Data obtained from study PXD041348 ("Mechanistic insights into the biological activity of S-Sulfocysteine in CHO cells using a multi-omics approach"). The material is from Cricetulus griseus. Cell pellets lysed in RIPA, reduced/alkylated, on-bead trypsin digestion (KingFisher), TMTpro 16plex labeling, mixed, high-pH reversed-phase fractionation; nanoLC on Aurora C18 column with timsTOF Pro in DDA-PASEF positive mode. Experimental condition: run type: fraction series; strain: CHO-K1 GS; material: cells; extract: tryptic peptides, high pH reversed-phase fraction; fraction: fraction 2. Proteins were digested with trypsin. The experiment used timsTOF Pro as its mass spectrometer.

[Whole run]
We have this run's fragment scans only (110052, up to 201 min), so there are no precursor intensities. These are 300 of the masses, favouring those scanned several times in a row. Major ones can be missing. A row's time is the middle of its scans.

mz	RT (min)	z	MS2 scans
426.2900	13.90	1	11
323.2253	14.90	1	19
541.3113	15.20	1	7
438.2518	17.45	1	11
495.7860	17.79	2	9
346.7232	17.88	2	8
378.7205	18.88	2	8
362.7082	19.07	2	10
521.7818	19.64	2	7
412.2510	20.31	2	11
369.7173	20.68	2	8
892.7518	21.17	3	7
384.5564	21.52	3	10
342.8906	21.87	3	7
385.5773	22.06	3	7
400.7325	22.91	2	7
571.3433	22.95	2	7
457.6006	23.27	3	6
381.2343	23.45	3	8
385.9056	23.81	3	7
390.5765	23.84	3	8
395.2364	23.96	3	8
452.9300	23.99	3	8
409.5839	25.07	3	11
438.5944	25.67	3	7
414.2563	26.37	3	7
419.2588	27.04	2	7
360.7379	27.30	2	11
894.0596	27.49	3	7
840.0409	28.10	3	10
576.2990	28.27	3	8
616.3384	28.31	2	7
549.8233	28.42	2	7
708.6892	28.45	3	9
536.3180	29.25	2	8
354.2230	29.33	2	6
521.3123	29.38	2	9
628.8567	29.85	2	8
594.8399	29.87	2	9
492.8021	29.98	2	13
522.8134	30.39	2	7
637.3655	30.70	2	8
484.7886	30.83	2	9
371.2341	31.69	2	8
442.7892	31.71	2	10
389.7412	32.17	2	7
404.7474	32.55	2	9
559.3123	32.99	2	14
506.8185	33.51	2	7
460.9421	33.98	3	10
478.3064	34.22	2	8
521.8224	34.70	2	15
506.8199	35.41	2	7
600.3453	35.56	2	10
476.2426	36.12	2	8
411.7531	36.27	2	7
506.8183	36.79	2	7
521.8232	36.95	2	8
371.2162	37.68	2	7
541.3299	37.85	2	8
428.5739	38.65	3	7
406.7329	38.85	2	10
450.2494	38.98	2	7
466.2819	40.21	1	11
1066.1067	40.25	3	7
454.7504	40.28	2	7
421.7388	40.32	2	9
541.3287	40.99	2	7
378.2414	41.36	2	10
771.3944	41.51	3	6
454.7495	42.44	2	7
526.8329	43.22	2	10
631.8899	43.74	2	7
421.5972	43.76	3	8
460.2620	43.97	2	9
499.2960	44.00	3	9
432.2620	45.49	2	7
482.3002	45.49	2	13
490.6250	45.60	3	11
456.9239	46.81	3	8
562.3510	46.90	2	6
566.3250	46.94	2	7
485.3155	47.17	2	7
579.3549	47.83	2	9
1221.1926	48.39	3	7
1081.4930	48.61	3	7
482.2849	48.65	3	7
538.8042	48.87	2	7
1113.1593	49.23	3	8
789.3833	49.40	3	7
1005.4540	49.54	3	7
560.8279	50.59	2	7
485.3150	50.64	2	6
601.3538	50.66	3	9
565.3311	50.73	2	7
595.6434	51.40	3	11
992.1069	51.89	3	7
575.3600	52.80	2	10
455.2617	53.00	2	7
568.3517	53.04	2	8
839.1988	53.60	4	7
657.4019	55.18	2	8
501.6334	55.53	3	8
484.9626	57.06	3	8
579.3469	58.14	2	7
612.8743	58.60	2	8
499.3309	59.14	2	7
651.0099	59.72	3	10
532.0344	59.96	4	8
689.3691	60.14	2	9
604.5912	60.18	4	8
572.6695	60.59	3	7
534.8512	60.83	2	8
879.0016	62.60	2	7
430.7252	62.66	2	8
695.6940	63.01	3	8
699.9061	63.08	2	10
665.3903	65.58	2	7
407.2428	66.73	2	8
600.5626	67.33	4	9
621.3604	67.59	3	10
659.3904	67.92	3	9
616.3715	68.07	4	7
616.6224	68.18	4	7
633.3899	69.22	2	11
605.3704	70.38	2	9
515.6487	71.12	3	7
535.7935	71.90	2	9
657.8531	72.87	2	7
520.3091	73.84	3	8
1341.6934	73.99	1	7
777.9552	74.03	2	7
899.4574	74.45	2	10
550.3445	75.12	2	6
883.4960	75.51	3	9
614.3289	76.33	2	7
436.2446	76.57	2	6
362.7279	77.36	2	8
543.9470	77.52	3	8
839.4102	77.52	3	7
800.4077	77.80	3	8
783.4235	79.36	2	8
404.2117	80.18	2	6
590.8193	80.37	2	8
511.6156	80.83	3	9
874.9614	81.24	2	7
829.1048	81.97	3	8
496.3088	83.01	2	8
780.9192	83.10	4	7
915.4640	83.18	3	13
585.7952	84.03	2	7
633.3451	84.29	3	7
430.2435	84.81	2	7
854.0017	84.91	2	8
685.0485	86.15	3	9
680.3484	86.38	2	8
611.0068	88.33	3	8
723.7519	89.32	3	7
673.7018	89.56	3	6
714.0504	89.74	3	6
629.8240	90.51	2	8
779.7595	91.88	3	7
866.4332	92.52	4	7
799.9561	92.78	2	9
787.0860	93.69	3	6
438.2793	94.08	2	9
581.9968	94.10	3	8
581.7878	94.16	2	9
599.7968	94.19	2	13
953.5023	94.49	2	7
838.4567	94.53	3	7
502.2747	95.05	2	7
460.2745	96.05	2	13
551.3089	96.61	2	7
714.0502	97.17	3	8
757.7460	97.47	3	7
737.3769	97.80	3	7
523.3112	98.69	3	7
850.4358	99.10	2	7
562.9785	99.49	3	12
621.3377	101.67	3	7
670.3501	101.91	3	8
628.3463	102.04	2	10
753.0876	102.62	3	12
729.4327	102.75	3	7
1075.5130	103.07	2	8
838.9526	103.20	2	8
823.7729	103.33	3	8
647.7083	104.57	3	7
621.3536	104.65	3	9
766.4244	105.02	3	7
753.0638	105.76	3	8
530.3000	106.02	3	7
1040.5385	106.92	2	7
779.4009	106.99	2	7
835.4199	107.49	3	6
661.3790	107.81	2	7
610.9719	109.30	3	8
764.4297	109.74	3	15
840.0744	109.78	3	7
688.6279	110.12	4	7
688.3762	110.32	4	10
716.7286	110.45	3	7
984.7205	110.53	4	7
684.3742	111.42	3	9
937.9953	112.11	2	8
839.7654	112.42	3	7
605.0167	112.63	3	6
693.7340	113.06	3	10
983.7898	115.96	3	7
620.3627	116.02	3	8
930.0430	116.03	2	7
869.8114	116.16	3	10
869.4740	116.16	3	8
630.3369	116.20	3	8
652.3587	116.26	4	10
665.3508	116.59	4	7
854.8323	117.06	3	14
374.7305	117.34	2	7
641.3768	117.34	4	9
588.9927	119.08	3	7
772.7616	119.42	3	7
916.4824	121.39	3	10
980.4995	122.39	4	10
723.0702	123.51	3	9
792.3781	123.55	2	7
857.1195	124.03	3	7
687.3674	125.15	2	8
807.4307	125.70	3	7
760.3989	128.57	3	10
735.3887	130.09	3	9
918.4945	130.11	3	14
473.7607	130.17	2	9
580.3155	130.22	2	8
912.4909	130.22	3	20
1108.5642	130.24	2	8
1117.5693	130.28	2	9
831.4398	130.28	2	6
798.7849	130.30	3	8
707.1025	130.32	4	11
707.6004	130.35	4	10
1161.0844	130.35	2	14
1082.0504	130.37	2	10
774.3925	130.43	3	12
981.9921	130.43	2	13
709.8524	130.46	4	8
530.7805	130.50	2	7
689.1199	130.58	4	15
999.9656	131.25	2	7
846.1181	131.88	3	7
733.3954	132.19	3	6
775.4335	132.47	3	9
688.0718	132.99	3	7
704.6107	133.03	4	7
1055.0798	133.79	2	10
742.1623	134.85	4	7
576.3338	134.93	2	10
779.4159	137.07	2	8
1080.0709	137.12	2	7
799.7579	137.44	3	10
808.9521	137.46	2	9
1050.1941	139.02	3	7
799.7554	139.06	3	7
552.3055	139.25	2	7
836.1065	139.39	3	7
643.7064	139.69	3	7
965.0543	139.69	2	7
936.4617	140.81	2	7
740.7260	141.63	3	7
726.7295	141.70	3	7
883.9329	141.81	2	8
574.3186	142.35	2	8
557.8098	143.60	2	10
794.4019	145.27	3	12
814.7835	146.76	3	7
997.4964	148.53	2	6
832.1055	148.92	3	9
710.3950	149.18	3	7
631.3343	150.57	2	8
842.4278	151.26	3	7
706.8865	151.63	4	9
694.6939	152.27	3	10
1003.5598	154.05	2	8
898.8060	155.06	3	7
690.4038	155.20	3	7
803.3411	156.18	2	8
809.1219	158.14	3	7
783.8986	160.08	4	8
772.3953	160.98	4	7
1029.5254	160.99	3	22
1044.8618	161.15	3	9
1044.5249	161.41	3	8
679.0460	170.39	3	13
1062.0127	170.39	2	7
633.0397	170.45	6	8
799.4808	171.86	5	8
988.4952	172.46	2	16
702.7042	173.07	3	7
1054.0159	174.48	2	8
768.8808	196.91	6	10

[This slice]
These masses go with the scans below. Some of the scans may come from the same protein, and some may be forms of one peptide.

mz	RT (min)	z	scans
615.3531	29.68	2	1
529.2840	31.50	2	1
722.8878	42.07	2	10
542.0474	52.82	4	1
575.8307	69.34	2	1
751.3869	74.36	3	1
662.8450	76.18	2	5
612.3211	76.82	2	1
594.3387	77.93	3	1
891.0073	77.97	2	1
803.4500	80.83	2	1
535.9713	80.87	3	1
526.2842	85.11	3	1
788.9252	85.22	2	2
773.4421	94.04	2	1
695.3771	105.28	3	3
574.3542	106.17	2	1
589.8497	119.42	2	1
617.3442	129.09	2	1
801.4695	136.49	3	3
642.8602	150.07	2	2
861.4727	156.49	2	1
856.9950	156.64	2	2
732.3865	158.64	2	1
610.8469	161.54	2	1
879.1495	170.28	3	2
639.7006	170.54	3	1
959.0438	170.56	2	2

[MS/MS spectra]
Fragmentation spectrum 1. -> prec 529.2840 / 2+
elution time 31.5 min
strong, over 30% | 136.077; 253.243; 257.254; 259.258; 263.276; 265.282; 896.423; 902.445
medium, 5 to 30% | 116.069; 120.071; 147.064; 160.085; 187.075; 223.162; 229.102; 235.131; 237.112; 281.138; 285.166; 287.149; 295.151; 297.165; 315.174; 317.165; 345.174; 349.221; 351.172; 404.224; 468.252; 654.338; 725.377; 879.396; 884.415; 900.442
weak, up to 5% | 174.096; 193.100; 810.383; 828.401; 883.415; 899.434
Hits:
1. (tmtpro)-YGEAASR (confidence 90%)
Source protein: Copine-1 (LOC100756430, A0A9J7H1G1)
Assignments: 136.077 imm. Y | 315.174 y3-H2O | 404.224 y4 | 654.338 b3 | 725.377 b4

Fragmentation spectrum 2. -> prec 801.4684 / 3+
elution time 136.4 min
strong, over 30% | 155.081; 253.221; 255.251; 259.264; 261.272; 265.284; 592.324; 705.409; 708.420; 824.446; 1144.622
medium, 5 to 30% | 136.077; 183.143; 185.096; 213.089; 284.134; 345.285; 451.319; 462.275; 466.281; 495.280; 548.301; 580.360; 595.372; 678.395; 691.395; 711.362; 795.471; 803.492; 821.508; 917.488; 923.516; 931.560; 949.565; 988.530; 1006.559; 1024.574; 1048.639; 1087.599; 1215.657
Hits:
1. (tmtpro)-SAELPDAVGPIVQLQEK(tmtpro) (confidence 99%)
Source protein: KH domain-containing RNA-binding protein QKI (LOC118238127, A0A8C2LXQ9)
Assignments: 451.319 y1 | 466.281 y5-H2O(2+) | 580.360 y2 | 592.324 b3 | 691.395 y3-NH3 | 705.409 b4 | 708.420 y3 | 795.471 precursor-H2O(3+) | 803.492 y4-H2O | 821.508 y4 | 917.488 b6 | 931.560 y5-H2O | 949.565 y5 | 988.530 b7 | 1048.639 y6 | 1087.599 b8 | 1144.622 b9
Looks chimeric with: (tmtpro)-GADYLVTEVENGGSLGSK(tmtpro) (3+, m/z 802.10): 548.301 b3 | 595.372 y3 | 711.362 b4 | 824.446 b5 | 923.516 b6

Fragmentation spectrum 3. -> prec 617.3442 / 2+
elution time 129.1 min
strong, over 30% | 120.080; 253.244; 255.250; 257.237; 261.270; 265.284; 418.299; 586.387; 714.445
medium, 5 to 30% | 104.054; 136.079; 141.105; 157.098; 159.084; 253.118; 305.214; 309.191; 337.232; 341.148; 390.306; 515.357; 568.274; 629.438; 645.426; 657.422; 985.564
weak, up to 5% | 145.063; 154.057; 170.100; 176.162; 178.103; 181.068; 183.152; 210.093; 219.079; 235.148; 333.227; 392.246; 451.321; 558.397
Hits:
1. (tmtpro)-LPAAGVGDMV (confidence 98%)
Source protein: Large ribosomal subunit protein uL14 (H671_7g18546, A0A061I021)
Assignments: 104.054 imm. M | 305.214 intact tag | 390.306 a1 | 418.299 b1 | 515.357 b2 | 558.397 a3 | 586.387 b3 | 657.422 b4 | 714.445 b5 | 985.564 b8

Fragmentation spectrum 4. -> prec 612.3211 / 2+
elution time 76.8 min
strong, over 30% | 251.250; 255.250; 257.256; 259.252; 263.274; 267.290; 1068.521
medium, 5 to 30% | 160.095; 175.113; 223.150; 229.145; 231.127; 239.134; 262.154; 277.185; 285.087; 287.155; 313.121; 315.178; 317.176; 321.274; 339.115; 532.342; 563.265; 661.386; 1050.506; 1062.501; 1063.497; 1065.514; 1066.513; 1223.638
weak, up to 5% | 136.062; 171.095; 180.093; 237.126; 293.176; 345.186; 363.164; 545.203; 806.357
Hits:
1. (tmtpro)-LNEWDSR (confidence 45%)
Source protein: Eukaryotic translation initiation factor 3 subunit D (Eif3d, A0A061IEG5), if the peptide is right
Assignments: 262.154 y2 | 532.342 b2 | 563.265 y4 | 661.386 b3 | 806.357 y6

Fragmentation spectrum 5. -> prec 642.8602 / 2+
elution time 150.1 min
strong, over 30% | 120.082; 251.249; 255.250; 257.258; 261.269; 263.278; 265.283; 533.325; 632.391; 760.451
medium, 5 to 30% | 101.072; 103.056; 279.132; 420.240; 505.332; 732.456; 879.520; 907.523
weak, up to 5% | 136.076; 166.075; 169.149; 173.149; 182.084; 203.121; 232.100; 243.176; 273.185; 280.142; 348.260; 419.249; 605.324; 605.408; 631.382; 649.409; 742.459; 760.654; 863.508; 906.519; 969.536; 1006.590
Hits:
1. (tmtpro)-DIVQFVPY (confidence 99%)
Source protein: Copine-1 (LOC100756430, A0A9J7H1G1)
Assignments: 101.072 imm. Q | 120.082 imm. F | 136.076 imm. Y | 182.084 y1 | 279.132 y2 | 420.240 b1 | 505.332 a2 | 533.325 b2 | 632.391 b3 | 732.456 a4 | 760.451 b4 | 879.520 a5 | 907.523 b5 | 1006.590 b6

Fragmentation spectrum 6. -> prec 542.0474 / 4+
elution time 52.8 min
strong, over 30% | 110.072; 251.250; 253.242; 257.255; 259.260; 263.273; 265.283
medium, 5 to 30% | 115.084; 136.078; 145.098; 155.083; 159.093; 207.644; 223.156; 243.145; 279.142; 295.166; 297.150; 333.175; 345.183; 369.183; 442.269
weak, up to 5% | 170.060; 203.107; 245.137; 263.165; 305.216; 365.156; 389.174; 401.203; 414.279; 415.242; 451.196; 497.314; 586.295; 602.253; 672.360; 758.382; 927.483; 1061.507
Hits:
1. (tmtpro)-HTEAATAQREEWK(tmtpro) (confidence 60%)
Source protein: Heterogeneous nuclear ribonucleoprotein D0 (Hnrnpd, A0A8C2M4Z4), if the peptide is right
Assignments: 110.072 imm. H | 159.093 imm. W | 305.216 intact tag | 414.279 a1 | 442.269 b1 | 672.360 b3

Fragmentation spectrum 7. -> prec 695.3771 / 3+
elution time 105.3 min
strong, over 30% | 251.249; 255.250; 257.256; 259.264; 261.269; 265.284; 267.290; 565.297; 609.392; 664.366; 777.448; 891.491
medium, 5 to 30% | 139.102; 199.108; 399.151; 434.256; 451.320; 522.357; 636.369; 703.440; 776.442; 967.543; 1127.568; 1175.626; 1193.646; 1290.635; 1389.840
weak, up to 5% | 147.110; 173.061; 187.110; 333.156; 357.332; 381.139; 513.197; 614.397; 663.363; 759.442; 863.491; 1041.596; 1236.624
Hits:
1. (tmtpro)-EMVLNPEGDVSSAK(tmtpro) (confidence 99%)
Source protein: Copine-1 (LOC100756430, A0A9J7H1G1)
Assignments: 399.151 int PEGD | 434.256 b1 | 451.320 y1 | 522.357 y2 | 565.297 b2 | 609.392 y3 | 636.369 a3 | 664.366 b3 | 759.442 b4-H2O | 777.448 b4 | 891.491 b5 | 967.543 y7 | 1175.626 y9-H2O | 1193.646 y9 | 1290.635 y10-NH3

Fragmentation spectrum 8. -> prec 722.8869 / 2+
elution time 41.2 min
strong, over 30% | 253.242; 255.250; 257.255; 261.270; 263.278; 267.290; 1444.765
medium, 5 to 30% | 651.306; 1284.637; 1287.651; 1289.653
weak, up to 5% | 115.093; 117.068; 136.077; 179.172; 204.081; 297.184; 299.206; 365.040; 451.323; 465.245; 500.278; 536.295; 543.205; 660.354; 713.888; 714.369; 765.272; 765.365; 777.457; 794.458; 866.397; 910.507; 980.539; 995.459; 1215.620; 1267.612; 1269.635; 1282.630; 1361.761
Hits:
1. (tmtpro)-C(cam)ADNTGAK(tmtpro) (confidence 65%)
Source protein: Large ribosomal subunit protein uL14 (H671_7g18546, A0A061I021), if the peptide is right
Assignments: 451.323 y1 | 465.245 b1 | 651.306 b3 | 713.888 precursor-H2O(2+) | 714.369 precursor-NH3(2+) | 765.365 b4 | 777.457 y5-NH3 | 794.458 y5 | 866.397 b5 | 980.539 y7 | 1444.765 precursor

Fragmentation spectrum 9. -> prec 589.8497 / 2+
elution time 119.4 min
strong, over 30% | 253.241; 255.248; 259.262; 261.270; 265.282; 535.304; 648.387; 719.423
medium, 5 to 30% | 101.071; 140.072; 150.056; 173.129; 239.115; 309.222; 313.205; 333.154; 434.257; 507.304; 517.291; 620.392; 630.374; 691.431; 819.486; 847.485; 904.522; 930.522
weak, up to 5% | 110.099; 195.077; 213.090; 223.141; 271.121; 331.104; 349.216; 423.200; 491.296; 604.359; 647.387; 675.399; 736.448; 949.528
Hits:
1. (tmtpro)-ETLAQTVL (confidence 95%)
Source protein: Copine-1 (LOC100756430, A0A9J7H1G1)
Assignments: 101.071 imm. Q | 434.257 b1 | 507.304 a2 | 517.291 b2-H2O | 535.304 b2 | 620.392 a3 | 630.374 b3-H2O | 648.387 b3 | 691.431 a4 | 719.423 b4 | 819.486 a5 | 847.485 b5 | 930.522 b6-H2O

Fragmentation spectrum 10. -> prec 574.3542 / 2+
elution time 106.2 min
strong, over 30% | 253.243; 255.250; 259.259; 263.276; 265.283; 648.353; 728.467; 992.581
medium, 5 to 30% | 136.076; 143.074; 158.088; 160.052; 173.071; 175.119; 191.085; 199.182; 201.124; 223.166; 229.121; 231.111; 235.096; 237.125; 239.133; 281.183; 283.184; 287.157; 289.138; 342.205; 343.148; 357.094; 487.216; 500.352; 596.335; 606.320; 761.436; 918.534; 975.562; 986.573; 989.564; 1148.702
Hits:
1. (tmtpro)-DIDLIVR (confidence 60%)
Source protein: Eukaryotic translation initiation factor 3 subunit D (Eif3d, A0A061IEG5), if the peptide is right
Assignments: 175.119 y1 | 500.352 y4 | 648.353 b3 | 728.467 y6 | 761.436 b4

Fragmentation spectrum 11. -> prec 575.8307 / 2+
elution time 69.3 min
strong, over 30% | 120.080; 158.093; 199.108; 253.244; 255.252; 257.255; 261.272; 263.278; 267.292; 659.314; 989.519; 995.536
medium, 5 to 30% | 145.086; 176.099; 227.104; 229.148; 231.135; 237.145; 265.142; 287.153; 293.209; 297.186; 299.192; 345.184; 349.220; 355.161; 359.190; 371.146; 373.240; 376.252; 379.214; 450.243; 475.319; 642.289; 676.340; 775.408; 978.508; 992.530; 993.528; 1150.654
Hits:
1. (tmtpro)-AVPEQFR (confidence 90%)
Source protein: Eukaryotic translation initiation factor 3 subunit D (Eif3d, A0A061IEG5)
Assignments: 120.080 imm. F | 158.093 y1-NH3 | 376.252 b1 | 450.243 y3 | 475.319 b2 | 659.314 y5-NH3 | 676.340 y5 | 775.408 y6 | 1150.654 precursor

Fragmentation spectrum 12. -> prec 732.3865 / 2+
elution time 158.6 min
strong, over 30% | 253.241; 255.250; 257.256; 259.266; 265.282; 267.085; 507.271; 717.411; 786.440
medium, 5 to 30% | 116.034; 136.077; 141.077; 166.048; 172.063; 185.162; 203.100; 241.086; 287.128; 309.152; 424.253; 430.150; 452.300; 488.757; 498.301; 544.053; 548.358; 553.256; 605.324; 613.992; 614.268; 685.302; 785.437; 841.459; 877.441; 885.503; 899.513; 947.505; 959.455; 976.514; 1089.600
Hits:
1. (tmtpro)-SDPLC(cam)VLLQD (confidence 98%)
Source protein: Copine-1 (LOC100756430, A0A9J7H1G1)
Assignments: 116.034 y1-H2O | 507.271 b2 | 717.411 b4 | 877.441 b5 | 976.514 b6 | 1089.600 b7

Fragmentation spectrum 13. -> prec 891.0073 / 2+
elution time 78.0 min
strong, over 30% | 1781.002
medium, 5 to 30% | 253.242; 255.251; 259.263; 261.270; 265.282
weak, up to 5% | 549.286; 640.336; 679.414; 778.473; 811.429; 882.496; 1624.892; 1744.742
Hits:
1. (tmtpro)-EDNAGVIVNNK(tmtpro) (confidence 85%)
Source protein: Large ribosomal subunit protein uL14 (H671_7g18546, A0A061I021)
Assignments: 549.286 b2 | 679.414 y3 | 778.473 y4 | 882.496 precursor-NH3(2+) | 1781.002 precursor

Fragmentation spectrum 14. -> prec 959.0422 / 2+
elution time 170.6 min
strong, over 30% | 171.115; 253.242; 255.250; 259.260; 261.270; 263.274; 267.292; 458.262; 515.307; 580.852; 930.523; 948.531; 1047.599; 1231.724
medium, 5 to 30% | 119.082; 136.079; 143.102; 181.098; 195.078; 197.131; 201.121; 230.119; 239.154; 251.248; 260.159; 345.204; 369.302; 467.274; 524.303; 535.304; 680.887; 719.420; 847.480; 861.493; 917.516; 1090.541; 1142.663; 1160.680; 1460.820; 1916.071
Relative to scan 9, the neutral mass is about 738.38 Da heavier. The peaks in common include scan 9's b2, b4 and b5.
Hits:
1. (tmtpro)-ETLAQTVLAEVPTQL (confidence 99%)
Source protein: Copine-1 (LOC100756430, A0A9J7H1G1)
Assignments: 260.159 y2 | 458.262 y4 | 535.304 b2 | 719.420 b4 | 847.480 b5 | 930.523 b6-H2O | 948.531 b6 | 1047.599 b7 | 1142.663 b8-H2O | 1160.680 b8 | 1231.724 b9

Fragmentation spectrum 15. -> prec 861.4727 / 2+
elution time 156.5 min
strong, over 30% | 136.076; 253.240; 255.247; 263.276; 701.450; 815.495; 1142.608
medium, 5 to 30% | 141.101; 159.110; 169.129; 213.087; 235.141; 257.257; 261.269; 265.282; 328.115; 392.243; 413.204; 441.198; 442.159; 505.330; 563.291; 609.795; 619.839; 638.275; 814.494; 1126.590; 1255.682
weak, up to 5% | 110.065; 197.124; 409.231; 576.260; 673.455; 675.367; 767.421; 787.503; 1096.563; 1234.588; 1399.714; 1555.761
Hits:
1. (tmtpro)-SLPVNPDDLYVSV (confidence 90%)
Source protein: Copine-1 (LOC100756430, A0A9J7H1G1)
Assignments: 136.076 imm. Y | 213.087 int PD | 328.115 int PDD | 392.243 b1 | 441.198 int PDDL | 442.159 int NPDD | 505.330 b2 | 638.275 int PVNPDD | 673.455 a4 | 701.450 b4 | 787.503 a5 | 815.495 b5 | 1142.608 b8 | 1255.682 b9

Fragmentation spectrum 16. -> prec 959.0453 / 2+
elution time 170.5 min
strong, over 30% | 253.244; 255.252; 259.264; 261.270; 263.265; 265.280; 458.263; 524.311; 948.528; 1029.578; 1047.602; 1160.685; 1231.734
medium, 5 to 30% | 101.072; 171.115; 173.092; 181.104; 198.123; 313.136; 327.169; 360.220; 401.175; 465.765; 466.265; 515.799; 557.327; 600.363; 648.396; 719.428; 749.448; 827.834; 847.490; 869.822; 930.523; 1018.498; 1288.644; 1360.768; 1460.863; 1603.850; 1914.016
The same precursor as scan 14 and at about the same time. Recurring here: that scan's b4, b5, b6, b7, b8, b9 and y4.
Hits:
1. (tmtpro)-ETLAQTVLAEVPTQL (confidence 99%)
Source protein: Copine-1 (LOC100756430, A0A9J7H1G1)
Assignments: 101.072 imm. Q | 327.169 int PTQ | 458.263 y4 | 557.327 y5 | 648.396 b3 | 719.428 b4 | 847.490 b5 | 930.523 b6-H2O | 948.528 b6 | 1029.578 b7-H2O | 1047.602 b7 | 1160.685 b8 | 1231.734 b9 | 1360.768 b10

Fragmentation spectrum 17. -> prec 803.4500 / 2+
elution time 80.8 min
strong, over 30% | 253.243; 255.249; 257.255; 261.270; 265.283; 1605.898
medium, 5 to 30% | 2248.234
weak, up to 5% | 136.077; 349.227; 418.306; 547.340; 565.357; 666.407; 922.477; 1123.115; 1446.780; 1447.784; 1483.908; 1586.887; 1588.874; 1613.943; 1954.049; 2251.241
Hits:
1. (tmtpro)-LEETYTNK(tmtpro) (confidence 90%)
Source protein: Hydroxymethylglutaryl-CoA synthase (Hmgcs2, G3HP76)
Assignments: 136.077 imm. Y | 418.306 b1 | 547.340 b2 | 565.357 y2 | 666.407 y3 | 922.477 b5-H2O | 1605.898 precursor

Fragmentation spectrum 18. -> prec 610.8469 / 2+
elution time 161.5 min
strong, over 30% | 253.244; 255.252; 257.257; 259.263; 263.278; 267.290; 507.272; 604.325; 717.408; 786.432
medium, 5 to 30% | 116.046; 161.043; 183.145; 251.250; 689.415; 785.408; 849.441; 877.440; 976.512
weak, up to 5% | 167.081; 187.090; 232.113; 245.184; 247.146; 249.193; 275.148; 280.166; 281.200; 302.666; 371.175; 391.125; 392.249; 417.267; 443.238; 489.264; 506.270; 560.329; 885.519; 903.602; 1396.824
Against scan 12, the neutral mass is about 243.08 Da lighter. The peaks in common include scan 12's b2, b4, b5 and b6.
Hits:
1. (tmtpro)-SDPLC(cam)VLL (confidence 99%)
Source protein: Copine-1 (LOC100756430, A0A9J7H1G1)
Assignments: 245.184 y2 | 371.175 int PLC(cam) | 392.249 b1 | 489.264 b2-H2O | 507.272 b2 | 604.325 b3 | 689.415 a4 | 717.408 b4 | 849.441 a5 | 877.440 b5 | 976.512 b6

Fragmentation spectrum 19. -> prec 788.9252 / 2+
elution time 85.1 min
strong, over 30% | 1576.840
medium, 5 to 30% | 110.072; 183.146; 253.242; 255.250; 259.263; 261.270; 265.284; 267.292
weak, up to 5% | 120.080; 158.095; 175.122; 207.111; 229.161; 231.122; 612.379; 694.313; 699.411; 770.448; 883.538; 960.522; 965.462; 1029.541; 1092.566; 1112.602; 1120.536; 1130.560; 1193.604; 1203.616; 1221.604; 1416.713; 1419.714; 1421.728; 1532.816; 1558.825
Hits:
1. (tmtpro)-C(cam)GGDLGTPIQVR (confidence 90%)
Source protein: Copine-1 (LOC100756430, A0A9J7H1G1)
Assignments: 158.095 y1-NH3 | 175.122 y1 | 612.379 y5 | 694.313 b4 | 770.448 y7 | 883.538 y8 | 965.462 b7 | 1112.602 y11 | 1576.840 precursor

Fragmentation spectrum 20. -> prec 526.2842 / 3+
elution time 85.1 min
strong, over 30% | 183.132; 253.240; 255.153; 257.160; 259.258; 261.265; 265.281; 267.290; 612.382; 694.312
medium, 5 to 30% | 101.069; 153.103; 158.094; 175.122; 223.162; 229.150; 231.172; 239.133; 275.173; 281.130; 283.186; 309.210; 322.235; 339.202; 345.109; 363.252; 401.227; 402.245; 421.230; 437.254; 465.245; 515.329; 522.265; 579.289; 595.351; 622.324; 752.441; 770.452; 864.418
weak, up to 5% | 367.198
The same neutral mass as scan 19, in a different charge state and at about the same time. The peaks in common include scan 19's b4, y5 and y7.
Hits:
1. (tmtpro)-C(cam)GGDLGTPIQVR (confidence 99%)
Source protein: Copine-1 (LOC100756430, A0A9J7H1G1)
Assignments: 158.094 y1-NH3 | 257.160 y2-NH3 | 339.202 int PIQ | 402.245 y3 | 437.254 a1 | 465.245 b1 | 515.329 y4 | 522.265 b2 | 579.289 b3 | 595.351 y5-NH3 | 612.382 y5 | 694.312 b4 | 752.441 y7-H2O | 770.452 y7 | 864.418 b6

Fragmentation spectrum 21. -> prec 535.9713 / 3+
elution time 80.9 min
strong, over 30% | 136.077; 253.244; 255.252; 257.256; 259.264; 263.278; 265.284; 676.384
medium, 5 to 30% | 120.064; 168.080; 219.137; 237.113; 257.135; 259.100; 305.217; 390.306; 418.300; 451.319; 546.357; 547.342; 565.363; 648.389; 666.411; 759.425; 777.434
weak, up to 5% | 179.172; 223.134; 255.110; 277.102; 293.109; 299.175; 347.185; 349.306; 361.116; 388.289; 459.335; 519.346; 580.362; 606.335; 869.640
The same neutral mass as scan 17, at another charge and at about the same time. Recurring here: scan 17's b1, b2, y2 and y3.
Hits:
1. (tmtpro)-LEETYTNK(tmtpro) (confidence 99%)
Source protein: Hydroxymethylglutaryl-CoA synthase (Hmgcs2, G3HP76)
Assignments: 136.077 imm. Y | 305.217 intact tag | 390.306 a1 | 418.300 b1 | 451.319 y1 | 519.346 a2 | 547.342 b2 | 565.363 y2 | 648.389 a3 | 666.411 y3 | 676.384 b3 | 759.425 b4-H2O | 777.434 b4

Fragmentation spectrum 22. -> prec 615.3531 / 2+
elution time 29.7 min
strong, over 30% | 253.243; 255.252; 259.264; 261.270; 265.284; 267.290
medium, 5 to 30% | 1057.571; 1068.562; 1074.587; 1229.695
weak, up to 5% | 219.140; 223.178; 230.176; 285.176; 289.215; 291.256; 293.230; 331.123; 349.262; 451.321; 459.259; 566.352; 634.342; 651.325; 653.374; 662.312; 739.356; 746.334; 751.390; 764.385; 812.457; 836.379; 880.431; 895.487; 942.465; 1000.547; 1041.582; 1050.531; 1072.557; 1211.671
Hits: no confident match

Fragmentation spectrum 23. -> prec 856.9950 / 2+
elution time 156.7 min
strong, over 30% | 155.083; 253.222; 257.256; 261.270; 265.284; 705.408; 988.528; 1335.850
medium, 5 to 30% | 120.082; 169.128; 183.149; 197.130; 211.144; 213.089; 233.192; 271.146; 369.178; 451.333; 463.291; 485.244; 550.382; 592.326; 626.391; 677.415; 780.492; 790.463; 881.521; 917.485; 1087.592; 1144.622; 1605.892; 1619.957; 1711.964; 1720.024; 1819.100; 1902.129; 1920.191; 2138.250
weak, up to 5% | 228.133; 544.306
Against scan 2, this peptide measures about 689.41 Da lighter. The peaks in common include that scan's b3, b4, b6, b7, b8 and b9.
Hits:
1. (tmtpro)-SAELPDAVGPIVQL (confidence 99%)
Source protein: KH domain-containing RNA-binding protein QKI (LOC118238127, A0A8C2LXQ9)
Assignments: 228.133 int AVG | 463.291 b2 | 592.326 b3 | 626.391 y6 | 677.415 a4 | 705.408 b4 | 917.485 b6 | 988.528 b7 | 1087.592 b8 | 1144.622 b9

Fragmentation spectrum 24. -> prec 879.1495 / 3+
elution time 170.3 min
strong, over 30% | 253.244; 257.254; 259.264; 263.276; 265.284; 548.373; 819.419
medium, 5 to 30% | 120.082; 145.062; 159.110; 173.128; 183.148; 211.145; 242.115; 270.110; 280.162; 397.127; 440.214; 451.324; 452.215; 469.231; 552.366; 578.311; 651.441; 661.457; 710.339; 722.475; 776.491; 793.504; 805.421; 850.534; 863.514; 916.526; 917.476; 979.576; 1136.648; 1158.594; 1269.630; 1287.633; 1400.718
Hits:
1. (tmtpro)-DASPGSPLEELVSSVSDLPK(tmtpro) (confidence 99%)
Source protein: Hydroxymethylglutaryl-CoA synthase (Hmgcs2, G3HP76)
Assignments: 242.115 int SPG | 451.324 y1 | 469.231 int PLEE | 548.373 y2 | 578.311 b3 | 661.457 y3 | 776.491 y4 | 819.419 b6 | 863.514 y5 | 1136.648 y8 | 1158.594 b9 | 1269.630 b10-H2O | 1287.633 b10 | 1400.718 b11

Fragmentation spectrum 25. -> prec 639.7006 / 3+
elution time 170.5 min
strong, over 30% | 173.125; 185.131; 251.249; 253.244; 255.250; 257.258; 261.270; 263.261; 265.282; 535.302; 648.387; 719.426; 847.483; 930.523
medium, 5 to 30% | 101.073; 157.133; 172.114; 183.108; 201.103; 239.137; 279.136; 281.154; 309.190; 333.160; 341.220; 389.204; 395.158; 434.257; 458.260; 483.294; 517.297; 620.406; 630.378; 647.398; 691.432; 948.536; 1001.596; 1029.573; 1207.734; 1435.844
The same neutral mass as scan 16, in a different charge state and at about the same time. The peaks in common include scan 16's b3, b4, b5, b6 and y4.
Hits:
1. (tmtpro)-ETLAQTVLAEVPTQL (confidence 99%)
Source protein: Copine-1 (LOC100756430, A0A9J7H1G1)
Assignments: 434.257 b1 | 458.260 y4 | 517.297 b2-H2O | 535.302 b2 | 630.378 b3-H2O | 648.387 b3 | 691.432 a4 | 719.426 b4 | 847.483 b5 | 930.523 b6-H2O | 948.536 b6

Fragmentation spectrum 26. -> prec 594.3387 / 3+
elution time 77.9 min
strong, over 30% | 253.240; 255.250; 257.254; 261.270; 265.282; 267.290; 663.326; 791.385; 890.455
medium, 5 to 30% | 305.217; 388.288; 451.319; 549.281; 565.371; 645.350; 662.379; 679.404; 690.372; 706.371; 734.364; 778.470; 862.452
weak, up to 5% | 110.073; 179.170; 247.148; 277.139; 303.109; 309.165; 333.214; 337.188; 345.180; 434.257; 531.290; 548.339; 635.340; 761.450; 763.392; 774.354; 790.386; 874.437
Same neutral mass as scan 13, at another charge and at about the same time. The peaks in common include that scan's b2, y3 and y4.
Hits:
1. (tmtpro)-EDNAGVIVNNK(tmtpro) (confidence 99%)
Source protein: Large ribosomal subunit protein uL14 (H671_7g18546, A0A061I021)
Assignments: 434.257 b1 | 451.319 y1 | 548.339 y2-NH3 | 549.281 b2 | 662.379 y3-NH3 | 663.326 b3 | 679.404 y3 | 706.371 a4 | 734.364 b4 | 761.450 y4-NH3 | 763.392 a5 | 774.354 b5-NH3 | 778.470 y4 | 791.385 b5 | 862.452 a6 | 890.455 b6

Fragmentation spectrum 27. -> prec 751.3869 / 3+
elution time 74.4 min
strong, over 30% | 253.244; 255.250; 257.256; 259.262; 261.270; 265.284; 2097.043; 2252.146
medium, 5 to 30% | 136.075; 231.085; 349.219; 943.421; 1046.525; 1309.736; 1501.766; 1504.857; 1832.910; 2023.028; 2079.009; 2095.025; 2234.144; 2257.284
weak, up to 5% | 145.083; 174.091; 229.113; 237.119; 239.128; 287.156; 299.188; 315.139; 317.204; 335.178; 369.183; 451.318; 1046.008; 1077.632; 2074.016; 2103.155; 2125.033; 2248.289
Hits:
1. (tmtpro)-DMYNDTLNGSTEK(tmtpro)R (confidence 60%)
Source protein: KH domain-containing RNA-binding protein QKI (LOC118238127, A0A8C2LXQ9), if the peptide is right
Assignments: 136.075 imm. Y | 943.421 b5 | 1309.736 y9 | 1832.910 y13 | 2252.146 precursor

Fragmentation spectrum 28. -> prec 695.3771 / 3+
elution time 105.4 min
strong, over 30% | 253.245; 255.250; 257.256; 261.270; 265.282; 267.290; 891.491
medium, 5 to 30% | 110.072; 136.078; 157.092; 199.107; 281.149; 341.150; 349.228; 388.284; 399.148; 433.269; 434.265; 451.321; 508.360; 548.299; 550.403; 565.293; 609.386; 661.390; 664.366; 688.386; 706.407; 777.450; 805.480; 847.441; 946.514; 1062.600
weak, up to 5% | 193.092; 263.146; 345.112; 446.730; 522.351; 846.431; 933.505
The same precursor as scan 7 and at about the same time. The peaks in common include that scan's b1, b2, b3, b4, b5, y1, y2 and y3.
Hits:
1. (tmtpro)-EMVLNPEGDVSSAK(tmtpro) (confidence 90%)
Source protein: Copine-1 (LOC100756430, A0A9J7H1G1)
Assignments: 434.265 b1 | 451.321 y1 | 522.351 y2 | 565.293 b2 | 609.386 y3 | 664.366 b3 | 777.450 b4 | 891.491 b5

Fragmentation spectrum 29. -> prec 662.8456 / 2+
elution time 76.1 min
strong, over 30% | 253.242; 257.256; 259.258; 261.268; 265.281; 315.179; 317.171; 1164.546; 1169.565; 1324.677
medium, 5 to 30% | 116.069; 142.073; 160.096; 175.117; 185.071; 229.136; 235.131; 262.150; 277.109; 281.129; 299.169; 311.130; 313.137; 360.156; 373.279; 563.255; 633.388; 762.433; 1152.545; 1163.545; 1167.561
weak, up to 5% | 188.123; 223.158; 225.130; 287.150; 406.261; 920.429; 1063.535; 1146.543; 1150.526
Hits:
1. (tmtpro)-TLNEWDSR (confidence 90%)
Source protein: Eukaryotic translation initiation factor 3 subunit D (Eif3d, A0A061IEG5)
Assignments: 175.117 y1 | 262.150 y2 | 406.261 b1 | 563.255 y4 | 633.388 b3 | 762.433 b4 | 1063.535 b6 | 1324.677 precursor

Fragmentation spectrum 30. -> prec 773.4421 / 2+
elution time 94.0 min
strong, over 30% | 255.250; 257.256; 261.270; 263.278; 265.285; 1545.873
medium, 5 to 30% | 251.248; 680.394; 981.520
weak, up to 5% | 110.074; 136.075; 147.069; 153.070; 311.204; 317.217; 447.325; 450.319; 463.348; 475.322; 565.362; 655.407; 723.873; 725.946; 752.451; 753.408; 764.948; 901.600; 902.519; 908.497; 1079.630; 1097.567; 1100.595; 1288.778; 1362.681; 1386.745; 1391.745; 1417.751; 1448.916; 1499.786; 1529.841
Hits:
1. (tmtpro)-GIYDIDNK(tmtpro) (confidence 75%)
Source protein: Copine-1 (LOC100756430, A0A9J7H1G1), if the peptide is right
Assignments: 136.075 imm. Y | 447.325 a2 | 475.322 b2 | 565.362 y2 | 680.394 y3 | 753.408 b4 | 908.497 y5 | 981.520 b6 | 1545.873 precursor

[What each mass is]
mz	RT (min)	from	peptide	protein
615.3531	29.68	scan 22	unknown	-
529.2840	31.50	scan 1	(tmtpro)-YGEAASR	Copine-1 (A0A9J7H1G1)
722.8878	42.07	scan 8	(tmtpro)-C(cam)ADNTGAK(tmtpro) (uncertain)	Large ribosomal subunit protein uL14 (A0A061I021), if the peptide is right
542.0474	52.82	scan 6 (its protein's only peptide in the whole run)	(tmtpro)-HTEAATAQREEWK(tmtpro) (uncertain)	Hnrnpd, if the peptide is right (rests on one peptide)
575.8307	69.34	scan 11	(tmtpro)-AVPEQFR	Eif3d
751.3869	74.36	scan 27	(tmtpro)-DMYNDTLNGSTEK(tmtpro)R (uncertain)	KH domain-containing RNA-binding protein QKI (A0A8C2LXQ9), if the peptide is right
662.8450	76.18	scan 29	(tmtpro)-TLNEWDSR	Eif3d
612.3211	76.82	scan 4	(tmtpro)-LNEWDSR (only a guess)	Eif3d, if the peptide is right
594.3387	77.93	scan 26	(tmtpro)-EDNAGVIVNNK(tmtpro)	Large ribosomal subunit protein uL14 (A0A061I021)
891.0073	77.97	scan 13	(tmtpro)-EDNAGVIVNNK(tmtpro)	Large ribosomal subunit protein uL14 (A0A061I021)
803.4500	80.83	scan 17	(tmtpro)-LEETYTNK(tmtpro)	Hmgcs2
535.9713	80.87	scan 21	(tmtpro)-LEETYTNK(tmtpro)	Hmgcs2
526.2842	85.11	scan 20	(tmtpro)-C(cam)GGDLGTPIQVR	Copine-1 (A0A9J7H1G1)
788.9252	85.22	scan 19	(tmtpro)-C(cam)GGDLGTPIQVR	Copine-1 (A0A9J7H1G1)
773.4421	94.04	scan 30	(tmtpro)-GIYDIDNK(tmtpro) (uncertain)	Copine-1 (A0A9J7H1G1), if the peptide is right
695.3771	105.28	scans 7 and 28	(tmtpro)-EMVLNPEGDVSSAK(tmtpro)	Copine-1 (A0A9J7H1G1)
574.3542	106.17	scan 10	(tmtpro)-DIDLIVR (uncertain)	Eif3d, if the peptide is right
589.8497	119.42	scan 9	(tmtpro)-ETLAQTVL	Copine-1 (A0A9J7H1G1)
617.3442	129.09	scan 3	(tmtpro)-LPAAGVGDMV	Large ribosomal subunit protein uL14 (A0A061I021)
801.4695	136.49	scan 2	(tmtpro)-SAELPDAVGPIVQLQEK(tmtpro)	KH domain-containing RNA-binding protein QKI (A0A8C2LXQ9)
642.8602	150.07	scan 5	(tmtpro)-DIVQFVPY	Copine-1 (A0A9J7H1G1)
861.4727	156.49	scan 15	(tmtpro)-SLPVNPDDLYVSV	Copine-1 (A0A9J7H1G1)
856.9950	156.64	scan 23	(tmtpro)-SAELPDAVGPIVQL	KH domain-containing RNA-binding protein QKI (A0A8C2LXQ9)
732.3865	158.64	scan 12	(tmtpro)-SDPLC(cam)VLLQD	Copine-1 (A0A9J7H1G1)
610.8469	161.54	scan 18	(tmtpro)-SDPLC(cam)VLL	Copine-1 (A0A9J7H1G1)
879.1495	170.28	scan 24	(tmtpro)-DASPGSPLEELVSSVSDLPK(tmtpro)	Hmgcs2
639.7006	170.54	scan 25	(tmtpro)-ETLAQTVLAEVPTQL	Copine-1 (A0A9J7H1G1)
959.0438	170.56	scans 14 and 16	(tmtpro)-ETLAQTVLAEVPTQL	Copine-1 (A0A9J7H1G1)

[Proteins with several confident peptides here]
- Scans 1, 5, 7, 9, 12, 14, 15, 16, 18, 19, 20, 25 and 28: 9 peptides of Copine-1 (LOC100756430, A0A9J7H1G1). These scans cover residues 296-308, 530-543, 952-961, 1126-1137, 1398-1412 and 1421-1435 of its 1463 residues. Scan 30 may belong here too.
- Scans 2 and 23: 2 peptides of KH domain-containing RNA-binding protein QKI (LOC118238127, A0A8C2LXQ9). These scans cover residues 69-85 of its 341 residues. Scan 27 may belong here too.
- Scans 3, 13 and 26: 2 peptides of Large ribosomal subunit protein uL14 (H671_7g18546, A0A061I021). These scans cover residues 210-219 and 257-267 of its 298 residues. Scan 8 may belong here too.
- Scans 11 and 29: 2 peptides of Eukaryotic translation initiation factor 3 subunit D (Eif3d, A0A061IEG5). These scans cover residues 20-26 and 395-402 of its 548 residues. Scans 4 and 10 may belong here too.
- Scans 17, 21 and 24: 2 peptides of Hydroxymethylglutaryl-CoA synthase (Hmgcs2, G3HP76). These scans cover residues 343-350 and 428-447 of its 508 residues.